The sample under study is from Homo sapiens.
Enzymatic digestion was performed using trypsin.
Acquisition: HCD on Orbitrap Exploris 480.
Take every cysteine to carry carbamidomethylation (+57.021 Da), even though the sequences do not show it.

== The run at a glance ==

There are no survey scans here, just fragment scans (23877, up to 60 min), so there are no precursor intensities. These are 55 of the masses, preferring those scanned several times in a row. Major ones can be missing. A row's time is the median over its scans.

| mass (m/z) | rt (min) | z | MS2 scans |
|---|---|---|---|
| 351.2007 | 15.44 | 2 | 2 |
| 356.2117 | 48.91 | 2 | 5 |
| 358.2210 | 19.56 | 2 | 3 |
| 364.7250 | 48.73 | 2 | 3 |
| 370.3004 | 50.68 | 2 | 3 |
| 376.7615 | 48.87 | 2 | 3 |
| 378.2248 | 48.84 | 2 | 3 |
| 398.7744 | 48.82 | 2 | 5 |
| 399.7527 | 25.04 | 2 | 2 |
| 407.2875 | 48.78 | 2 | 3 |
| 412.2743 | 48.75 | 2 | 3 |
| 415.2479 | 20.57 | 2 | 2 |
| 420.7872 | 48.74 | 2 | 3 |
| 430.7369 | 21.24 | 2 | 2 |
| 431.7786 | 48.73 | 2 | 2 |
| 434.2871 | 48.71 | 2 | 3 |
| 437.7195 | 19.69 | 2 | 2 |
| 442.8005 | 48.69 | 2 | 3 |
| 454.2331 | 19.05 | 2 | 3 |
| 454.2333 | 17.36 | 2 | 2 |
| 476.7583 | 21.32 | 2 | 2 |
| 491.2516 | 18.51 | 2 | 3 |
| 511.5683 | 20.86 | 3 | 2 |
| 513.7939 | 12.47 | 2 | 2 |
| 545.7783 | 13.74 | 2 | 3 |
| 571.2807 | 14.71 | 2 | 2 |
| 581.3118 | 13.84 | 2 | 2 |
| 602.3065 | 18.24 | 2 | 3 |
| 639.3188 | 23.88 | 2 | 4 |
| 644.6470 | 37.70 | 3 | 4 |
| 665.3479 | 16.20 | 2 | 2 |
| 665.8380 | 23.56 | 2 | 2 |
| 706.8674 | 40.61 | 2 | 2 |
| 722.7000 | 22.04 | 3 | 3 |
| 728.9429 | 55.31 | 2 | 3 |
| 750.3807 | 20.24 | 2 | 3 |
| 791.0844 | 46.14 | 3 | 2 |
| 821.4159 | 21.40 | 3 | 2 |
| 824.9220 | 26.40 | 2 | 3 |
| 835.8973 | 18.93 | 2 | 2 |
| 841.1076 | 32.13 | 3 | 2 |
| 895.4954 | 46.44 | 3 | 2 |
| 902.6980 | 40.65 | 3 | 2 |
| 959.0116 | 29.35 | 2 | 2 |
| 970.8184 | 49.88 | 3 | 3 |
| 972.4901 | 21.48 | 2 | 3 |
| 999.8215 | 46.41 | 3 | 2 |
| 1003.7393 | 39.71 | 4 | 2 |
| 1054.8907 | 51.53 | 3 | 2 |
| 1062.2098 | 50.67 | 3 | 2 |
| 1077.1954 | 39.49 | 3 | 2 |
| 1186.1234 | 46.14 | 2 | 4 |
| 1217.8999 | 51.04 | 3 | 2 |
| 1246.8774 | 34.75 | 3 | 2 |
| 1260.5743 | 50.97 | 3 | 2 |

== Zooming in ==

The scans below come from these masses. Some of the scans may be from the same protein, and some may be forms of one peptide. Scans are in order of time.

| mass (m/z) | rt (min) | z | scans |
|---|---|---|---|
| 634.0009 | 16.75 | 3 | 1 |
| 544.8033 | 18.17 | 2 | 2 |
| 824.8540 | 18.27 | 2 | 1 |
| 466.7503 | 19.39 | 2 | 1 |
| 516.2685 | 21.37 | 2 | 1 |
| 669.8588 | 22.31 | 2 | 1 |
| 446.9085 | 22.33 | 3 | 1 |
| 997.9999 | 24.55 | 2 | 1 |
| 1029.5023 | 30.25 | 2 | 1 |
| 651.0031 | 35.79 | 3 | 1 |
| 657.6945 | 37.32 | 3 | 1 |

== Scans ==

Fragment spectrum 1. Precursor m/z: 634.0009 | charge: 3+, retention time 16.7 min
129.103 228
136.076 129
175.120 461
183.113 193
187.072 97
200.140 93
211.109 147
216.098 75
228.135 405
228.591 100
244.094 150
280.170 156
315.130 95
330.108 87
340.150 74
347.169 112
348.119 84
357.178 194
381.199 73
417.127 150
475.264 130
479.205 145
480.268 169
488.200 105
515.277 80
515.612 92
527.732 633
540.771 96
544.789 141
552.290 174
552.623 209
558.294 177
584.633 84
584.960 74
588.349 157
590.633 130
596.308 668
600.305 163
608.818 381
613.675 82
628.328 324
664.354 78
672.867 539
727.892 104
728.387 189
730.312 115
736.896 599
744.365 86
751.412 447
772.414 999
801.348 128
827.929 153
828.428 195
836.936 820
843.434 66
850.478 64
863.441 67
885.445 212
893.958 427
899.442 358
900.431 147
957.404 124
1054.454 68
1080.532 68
Sequence: LNEAQKQEVVSDRVER 99%
Fragment matches: 175.120 = y1, 200.140 = a2, 211.109 = b2-17, 216.098 = internal NE-28, 228.135 = b2, 244.094 = internal NE, 280.170 = y4(2+), 315.130 = internal NEA, 340.150 = b3-17, 357.178 = b3, 381.199 = y6(2+), 480.268 = y8(2+), 515.277 = y13(3+), 515.612 = y13(3+) iso1, 544.789 = y9(2+), 558.294 = y14(3+), 596.308 = y15(3+), 600.305 = y10-17(2+), 608.818 = y10(2+), 628.328 = parent-17(3+), 664.354 = y11-17(2+), 672.867 = y11(2+), 727.892 = y12-18(2+), 728.387 = y12-17(2+), 736.896 = y12(2+), 744.365 = y6-17, 772.414 = y13(2+), 827.929 = y14-18(2+), 828.428 = y14-17(2+), 836.936 = y14(2+), 843.434 = y7-17, 863.441 = b15(2+), 885.445 = y15-17(2+), 893.958 = y15(2+)

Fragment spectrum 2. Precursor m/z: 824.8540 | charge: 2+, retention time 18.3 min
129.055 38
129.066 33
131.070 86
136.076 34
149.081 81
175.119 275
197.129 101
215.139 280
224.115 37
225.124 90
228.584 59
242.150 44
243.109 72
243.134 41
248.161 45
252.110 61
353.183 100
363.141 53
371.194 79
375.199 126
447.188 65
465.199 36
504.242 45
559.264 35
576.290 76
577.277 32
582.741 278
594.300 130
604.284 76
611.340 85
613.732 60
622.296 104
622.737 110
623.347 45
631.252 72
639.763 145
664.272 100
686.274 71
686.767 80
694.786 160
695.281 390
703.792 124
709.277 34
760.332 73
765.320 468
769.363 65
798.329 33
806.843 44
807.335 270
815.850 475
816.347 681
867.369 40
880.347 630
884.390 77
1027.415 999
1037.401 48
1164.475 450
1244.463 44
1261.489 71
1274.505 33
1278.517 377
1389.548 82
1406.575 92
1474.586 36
Sequence: EIQNHFDTCEAER 99%
Fragment matches: 175.119 = y1, 215.139 = a2, 224.115 = internal NH-28, 225.124 = b2-18, 242.150 = internal IQ, 243.109 = internal QN, 243.134 = b2, 252.110 = internal NH, 353.183 = b3-18, 371.194 = b3, 375.199 = y3, 504.242 = y4, 582.741 = y9(2+), 594.300 = a5, 604.284 = b5-18, 622.296 = b5, 631.252 = y10-17(2+), 639.763 = y10(2+), 664.272 = y5, 694.786 = y11-18(2+), 695.281 = y11-17(2+), 703.792 = y11(2+), 760.332 = y12(2+), 765.320 = y6, 769.363 = b6, 815.850 = parent-18(2+), 816.347 = parent-17(2+), 867.369 = b7-17, 880.347 = y7, 884.390 = b7, 1027.415 = y8, 1164.475 = y9, 1261.489 = y10-17, 1274.505 = b10, 1278.517 = y10, 1389.548 = y11-17, 1406.575 = y11, 1474.586 = b12

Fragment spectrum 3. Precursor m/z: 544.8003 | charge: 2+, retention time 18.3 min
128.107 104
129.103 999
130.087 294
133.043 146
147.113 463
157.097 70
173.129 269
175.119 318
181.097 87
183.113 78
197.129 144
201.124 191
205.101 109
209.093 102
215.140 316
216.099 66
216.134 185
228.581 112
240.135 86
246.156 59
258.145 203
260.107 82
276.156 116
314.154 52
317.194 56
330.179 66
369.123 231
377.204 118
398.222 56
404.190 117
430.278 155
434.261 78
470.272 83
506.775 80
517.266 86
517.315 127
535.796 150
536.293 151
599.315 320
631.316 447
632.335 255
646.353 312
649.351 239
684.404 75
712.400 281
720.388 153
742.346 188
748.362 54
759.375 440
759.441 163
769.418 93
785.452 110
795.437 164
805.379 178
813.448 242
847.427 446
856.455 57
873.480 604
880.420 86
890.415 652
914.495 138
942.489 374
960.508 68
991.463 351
Sequence: RALEELTEK 99%
Fragment matches: 129.103 = y1-18, 130.087 = y1-17, 147.113 = y1, 258.145 = y2-18, 276.156 = y2, 377.204 = y3, 398.222 = b7-18(2+), 470.272 = b4, 535.796 = parent-18(2+), 536.293 = parent-17(2+), 599.315 = b5, 684.404 = a6, 712.400 = b6, 785.452 = a7, 795.437 = b7-18, 813.448 = b7, 914.495 = a8, 942.489 = b8

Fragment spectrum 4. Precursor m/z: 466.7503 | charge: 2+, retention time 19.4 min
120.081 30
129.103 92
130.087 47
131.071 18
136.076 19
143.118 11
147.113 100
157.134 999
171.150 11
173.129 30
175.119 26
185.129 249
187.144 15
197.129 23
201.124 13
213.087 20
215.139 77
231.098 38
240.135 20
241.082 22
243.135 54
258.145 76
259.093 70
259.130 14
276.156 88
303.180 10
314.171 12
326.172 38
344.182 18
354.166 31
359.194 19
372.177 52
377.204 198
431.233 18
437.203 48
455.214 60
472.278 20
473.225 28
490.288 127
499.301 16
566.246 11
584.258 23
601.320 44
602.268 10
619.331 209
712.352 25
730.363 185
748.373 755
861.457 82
Relative to scan 3, this peptide measures about 156.10 Da lighter. Recurring here: scan 3's y1, y2 and y3. Shifted by that mass: that scan's b4 to 314.171 (b3 here).
Sequence: ALEELTEK 99%
Fragment matches: 129.103 = y1-18, 130.087 = y1-17, 147.113 = y1, 157.134 = a2, 185.129 = b2, 187.144 = internal LT-28, 197.129 = internal LT-18, 213.087 = internal TE-18, 215.139 = internal LT, 231.098 = internal TE, 241.082 = internal EE-18, 243.135 = internal LE, 258.145 = y2-18, 259.093 = internal EE, 259.130 = y2-17, 276.156 = y2, 314.171 = b3, 326.172 = internal ELT-18, 344.182 = internal ELT, 354.166 = internal LEE-18, 359.194 = y3-18, 372.177 = internal LEE, 377.204 = y3, 431.233 = y7(2+), 472.278 = y4-18, 473.225 = internal EELT, 490.288 = y4, 601.320 = y5-18, 619.331 = y5, 730.363 = y6-18, 748.373 = y6, 861.457 = y7

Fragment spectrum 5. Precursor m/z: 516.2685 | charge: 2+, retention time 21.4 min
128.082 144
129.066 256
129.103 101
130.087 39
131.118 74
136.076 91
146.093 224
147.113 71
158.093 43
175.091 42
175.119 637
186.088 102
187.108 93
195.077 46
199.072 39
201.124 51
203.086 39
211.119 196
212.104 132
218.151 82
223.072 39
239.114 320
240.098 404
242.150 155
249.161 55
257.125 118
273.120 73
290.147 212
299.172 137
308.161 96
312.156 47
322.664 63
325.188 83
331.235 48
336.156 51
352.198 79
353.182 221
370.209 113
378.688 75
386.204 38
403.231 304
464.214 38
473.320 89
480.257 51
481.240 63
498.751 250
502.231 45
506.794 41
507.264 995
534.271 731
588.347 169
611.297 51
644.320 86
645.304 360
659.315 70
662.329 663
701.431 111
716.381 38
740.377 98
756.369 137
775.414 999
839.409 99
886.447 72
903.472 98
Sequence: QQLQMLDR 99%
Fragment matches: 158.093 = y1-17, 175.119 = y1, 239.114 = b2-18, 240.098 = b2-17, 242.150 = internal QL, 257.125 = b2, 273.120 = y2-17, 290.147 = y2, 322.664 = y5-18(2+), 352.198 = b3-18, 353.182 = b3-17, 370.209 = b3, 386.204 = y3-17, 403.231 = y3, 480.257 = b4-18, 481.240 = b4-17, 507.264 = parent-18(2+), 534.271 = y4, 611.297 = b5-18, 644.320 = y5-18, 645.304 = y5-17, 662.329 = y5, 775.414 = y6, 839.409 = b7-18, 886.447 = y7-17, 903.472 = y7

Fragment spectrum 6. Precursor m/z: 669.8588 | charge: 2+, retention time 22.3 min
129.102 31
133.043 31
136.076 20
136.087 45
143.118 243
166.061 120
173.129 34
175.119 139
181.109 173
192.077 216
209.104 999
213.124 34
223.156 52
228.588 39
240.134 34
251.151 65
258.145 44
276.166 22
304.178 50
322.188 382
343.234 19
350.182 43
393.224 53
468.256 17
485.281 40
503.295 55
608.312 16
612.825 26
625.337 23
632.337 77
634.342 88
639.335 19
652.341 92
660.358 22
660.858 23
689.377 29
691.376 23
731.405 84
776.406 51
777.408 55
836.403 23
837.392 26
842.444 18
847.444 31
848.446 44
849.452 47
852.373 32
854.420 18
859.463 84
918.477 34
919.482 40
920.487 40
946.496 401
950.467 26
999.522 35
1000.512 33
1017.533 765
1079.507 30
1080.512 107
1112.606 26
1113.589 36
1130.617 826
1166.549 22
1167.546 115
Sequence: AHLASQVENLTR 99%
Fragment matches: 175.119 = y1, 181.109 = a2, 209.104 = b2, 223.156 = internal HL-28, 251.151 = internal HL, 276.166 = y2, 304.178 = b3-18, 322.188 = b3, 393.224 = b4, 485.281 = y4-18, 503.295 = y4, 608.312 = b6, 625.337 = y11-18(2+), 632.337 = y5, 634.342 = y11(2+), 660.858 = parent-18(2+), 689.377 = b7-18, 731.405 = y6, 842.444 = y7-17, 859.463 = y7, 946.496 = y8, 950.467 = b9, 999.522 = y9-18, 1000.512 = y9-17, 1017.533 = y9, 1112.606 = y10-18, 1113.589 = y10-17, 1130.617 = y10

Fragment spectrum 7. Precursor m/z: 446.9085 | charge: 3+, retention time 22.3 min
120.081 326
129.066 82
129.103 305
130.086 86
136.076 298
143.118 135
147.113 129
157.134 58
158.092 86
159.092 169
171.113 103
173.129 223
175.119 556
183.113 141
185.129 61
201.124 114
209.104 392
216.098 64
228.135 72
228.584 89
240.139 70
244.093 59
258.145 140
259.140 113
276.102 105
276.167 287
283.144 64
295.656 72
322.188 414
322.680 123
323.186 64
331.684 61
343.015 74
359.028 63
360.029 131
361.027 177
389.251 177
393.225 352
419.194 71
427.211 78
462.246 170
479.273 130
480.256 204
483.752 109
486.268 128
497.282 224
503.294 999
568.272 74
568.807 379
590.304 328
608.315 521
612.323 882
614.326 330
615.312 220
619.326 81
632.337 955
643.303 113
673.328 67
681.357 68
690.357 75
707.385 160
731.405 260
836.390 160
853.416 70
Same neutral mass as scan 6, at another charge and at about the same time. Recurring here: that scan's b3, b4, b6, y1, y2, y4, y5 and y6.
Sequence: AHLASQVENLTR 99%
Fragment matches: 157.134 = internal LA-28, 158.092 = y1-17, 175.119 = y1, 185.129 = internal LA, 209.104 = b2, 216.098 = internal SQ, 228.135 = internal QV, 244.093 = internal EN, 259.140 = y2-17, 276.167 = y2, 295.656 = b6-18(2+), 322.188 = b3, 389.251 = y3, 393.225 = b4, 462.246 = b5-18, 480.256 = b5, 486.268 = y4-17, 503.294 = y4, 590.304 = b6-18, 608.315 = b6, 614.326 = y5-18, 615.312 = y5-17, 632.337 = y5, 690.357 = b7-17, 707.385 = b7, 731.405 = y6

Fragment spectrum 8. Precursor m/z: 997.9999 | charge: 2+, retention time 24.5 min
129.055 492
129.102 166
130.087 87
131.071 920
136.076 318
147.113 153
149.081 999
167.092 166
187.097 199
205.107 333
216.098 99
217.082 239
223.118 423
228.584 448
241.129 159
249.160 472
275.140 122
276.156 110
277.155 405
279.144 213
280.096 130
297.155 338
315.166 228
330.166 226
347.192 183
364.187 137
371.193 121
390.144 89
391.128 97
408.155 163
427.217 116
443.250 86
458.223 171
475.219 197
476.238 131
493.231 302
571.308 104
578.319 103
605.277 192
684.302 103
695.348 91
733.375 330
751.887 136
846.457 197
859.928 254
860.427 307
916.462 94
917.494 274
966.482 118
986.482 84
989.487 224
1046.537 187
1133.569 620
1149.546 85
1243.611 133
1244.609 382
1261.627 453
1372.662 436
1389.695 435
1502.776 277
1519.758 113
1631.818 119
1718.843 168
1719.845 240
Sequence: YLSELQQSEALKEEAEK 99%
Fragment matches: 129.102 = y1-18, 130.087 = y1-17, 136.076 = Imm-Y, 147.113 = y1, 216.098 = internal QS, 217.082 = internal SE, 249.160 = a2, 276.156 = y2, 277.155 = b2, 330.166 = y3-17, 347.192 = y3, 364.187 = b3, 371.193 = internal ELQ, 443.250 = internal LSEL, 458.223 = y4-18, 475.219 = b4-18, 476.238 = y4, 493.231 = b4, 605.277 = y5, 695.348 = y12(2+), 733.375 = y6, 751.887 = y13(2+), 846.457 = y7, 859.928 = y15(2+), 860.427 = b15(2+), 916.462 = y16(2+), 917.494 = y8, 989.487 = parent-17(2+), 1046.537 = y9, 1133.569 = y10, 1149.546 = b10, 1243.611 = y11-18, 1244.609 = b11-18, 1261.627 = y11, 1372.662 = y12-17, 1389.695 = y12, 1502.776 = y13, 1519.758 = b13, 1631.818 = y14, 1718.843 = y15, 1719.845 = b15

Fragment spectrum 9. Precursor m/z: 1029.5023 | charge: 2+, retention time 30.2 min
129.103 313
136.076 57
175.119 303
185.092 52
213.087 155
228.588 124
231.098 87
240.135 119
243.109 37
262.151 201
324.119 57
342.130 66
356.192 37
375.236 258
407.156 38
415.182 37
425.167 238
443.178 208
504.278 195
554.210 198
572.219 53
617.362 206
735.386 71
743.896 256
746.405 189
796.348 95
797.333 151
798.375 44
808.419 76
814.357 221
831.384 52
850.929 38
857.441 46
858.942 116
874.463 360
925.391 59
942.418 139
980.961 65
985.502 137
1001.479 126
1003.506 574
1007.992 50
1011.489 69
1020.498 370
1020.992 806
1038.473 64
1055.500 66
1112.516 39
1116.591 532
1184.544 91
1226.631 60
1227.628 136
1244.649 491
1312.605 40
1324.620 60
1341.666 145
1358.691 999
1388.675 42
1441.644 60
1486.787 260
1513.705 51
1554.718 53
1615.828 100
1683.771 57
Sequence: [-17.0265]-QTETEKNQLEQELELSR 99%
Fragment matches: 175.119 = y1, 185.092 = a2, 213.087 = b2, 231.098 = internal TE, 243.109 = internal NQ, 262.151 = y2, 324.119 = b3-18, 342.130 = b3, 356.192 = internal NQL, 375.236 = y3, 415.182 = a4, 425.167 = b4-18, 443.178 = b4, 504.278 = y4, 554.210 = b5-18, 572.219 = b5, 617.362 = y5, 735.386 = y12-17(2+), 743.896 = y12(2+), 746.405 = y6, 796.348 = b7-18, 797.333 = b7-17, 808.419 = y13(2+), 814.357 = b7, 857.441 = y7-17, 858.942 = y14(2+), 874.463 = y7, 925.391 = b8-17, 942.418 = b8, 985.502 = y8-18, 1003.506 = y8, 1020.498 = parent-18(2+), 1020.992 = parent-17(2+), 1038.473 = b9-17, 1055.500 = b9, 1116.591 = y9, 1184.544 = b10, 1226.631 = y10-18, 1227.628 = y10-17, 1244.649 = y10, 1312.605 = b11, 1341.666 = y11-17, 1358.691 = y11, 1441.644 = b12, 1486.787 = y12, 1554.718 = b13, 1615.828 = y13, 1683.771 = b14

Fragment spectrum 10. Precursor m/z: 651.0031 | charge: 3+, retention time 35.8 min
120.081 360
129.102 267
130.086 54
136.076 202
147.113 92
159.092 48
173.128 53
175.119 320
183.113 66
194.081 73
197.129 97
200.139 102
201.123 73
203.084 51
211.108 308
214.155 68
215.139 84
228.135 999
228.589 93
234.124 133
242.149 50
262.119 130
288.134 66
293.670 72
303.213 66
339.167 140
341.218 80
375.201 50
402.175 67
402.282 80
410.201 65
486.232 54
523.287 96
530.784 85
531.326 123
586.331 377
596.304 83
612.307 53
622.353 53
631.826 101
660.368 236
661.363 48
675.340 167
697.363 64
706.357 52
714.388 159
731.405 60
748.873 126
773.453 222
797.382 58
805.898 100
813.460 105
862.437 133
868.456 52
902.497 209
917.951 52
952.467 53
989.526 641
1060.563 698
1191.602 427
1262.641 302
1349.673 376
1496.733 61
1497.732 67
Sequence: VQLNFSAMASELEEVKR 99%
Fragment matches: 120.081 = Imm-F, 175.119 = y1, 200.139 = a2, 203.084 = internal AM, 211.108 = b2-17, 214.155 = internal QL-28, 228.135 = b2, 234.124 = internal NF-28, 242.149 = internal QL, 262.119 = internal NF, 303.213 = y2, 341.218 = b3, 375.201 = internal LNF, 402.282 = y3, 530.784 = y9(2+), 531.326 = y4, 596.304 = y10(2+), 631.826 = y11(2+), 660.368 = y5, 675.340 = y12(2+), 748.873 = y13(2+), 773.453 = y6, 797.382 = y14-17(2+), 805.898 = y14(2+), 862.437 = y15(2+), 902.497 = y7, 917.951 = y16-17(2+), 989.526 = y8, 1060.563 = y9, 1191.602 = y10, 1262.641 = y11, 1349.673 = y12, 1496.733 = y13, 1497.732 = y13 iso1

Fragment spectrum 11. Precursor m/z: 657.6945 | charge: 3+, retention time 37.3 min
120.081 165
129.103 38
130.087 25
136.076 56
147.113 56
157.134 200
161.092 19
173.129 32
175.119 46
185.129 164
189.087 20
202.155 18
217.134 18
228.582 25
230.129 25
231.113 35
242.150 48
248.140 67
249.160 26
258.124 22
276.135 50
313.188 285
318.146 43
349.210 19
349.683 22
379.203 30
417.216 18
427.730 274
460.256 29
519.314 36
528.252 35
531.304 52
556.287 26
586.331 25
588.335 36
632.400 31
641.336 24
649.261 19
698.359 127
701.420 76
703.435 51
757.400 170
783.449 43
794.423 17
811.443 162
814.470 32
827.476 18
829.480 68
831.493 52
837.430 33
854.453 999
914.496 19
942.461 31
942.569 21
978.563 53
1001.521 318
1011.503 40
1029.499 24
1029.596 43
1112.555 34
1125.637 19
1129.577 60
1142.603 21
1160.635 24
Sequence: RQDQLGLMSLQLQEALK 99%
Fragment matches: 129.103 = y1-18, 130.087 = y1-17, 147.113 = y1, 349.683 = b6(2+), 528.252 = b4, 588.335 = y5, 641.336 = b5, 698.359 = b6, 701.420 = y6, 783.449 = a7, 794.423 = b7-17, 811.443 = b7, 829.480 = y7, 942.569 = y8, 1011.503 = b9-18, 1029.596 = y9, 1142.603 = b10, 1160.635 = y10
Probable second peptide in the scan: ALQFPPEGWLR [z=2] - 175.119 = y1, 185.129 = b2, 313.188 = b3, 460.256 = b4, 531.304 = y4, 757.400 = y6, 854.453 = y7, 1001.521 = y8, 1129.577 = y9

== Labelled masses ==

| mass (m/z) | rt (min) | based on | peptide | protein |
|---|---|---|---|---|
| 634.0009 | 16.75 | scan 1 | LNEAQKQEVVSDRVER | CEP128 |
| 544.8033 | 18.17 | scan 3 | RALEELTEK | CEP128 |
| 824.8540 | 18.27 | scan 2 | EIQNHFDTCEAER | CEP128 |
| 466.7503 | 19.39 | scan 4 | ALEELTEK | CEP128 |
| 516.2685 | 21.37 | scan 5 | QQLQMLDR | CEP128 |
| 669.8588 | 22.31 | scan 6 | AHLASQVENLTR | CEP128 |
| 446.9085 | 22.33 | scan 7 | AHLASQVENLTR | CEP128 |
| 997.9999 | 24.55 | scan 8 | YLSELQQSEALKEEAEK | CEP128 |
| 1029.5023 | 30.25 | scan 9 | [-17.0265]-QTETEKNQLEQELELSR | CEP128 |
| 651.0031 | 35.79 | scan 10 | VQLNFSAMASELEEVKR | CEP128 |
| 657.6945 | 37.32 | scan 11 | RQDQLGLMSLQLQEALK | CEP128 |

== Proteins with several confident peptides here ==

- Scans 1, 2, 3, 4, 5, 6, 7, 8, 9, 10 and 11: 10 peptides of Centrosomal protein of 128 kDa (CEP128, Q6ZU80). These scans cover residues 198-222, 241-257, 276-292, 370-386, 396-407, 415-422, 425-437 and 461-477 of its 1094 residues.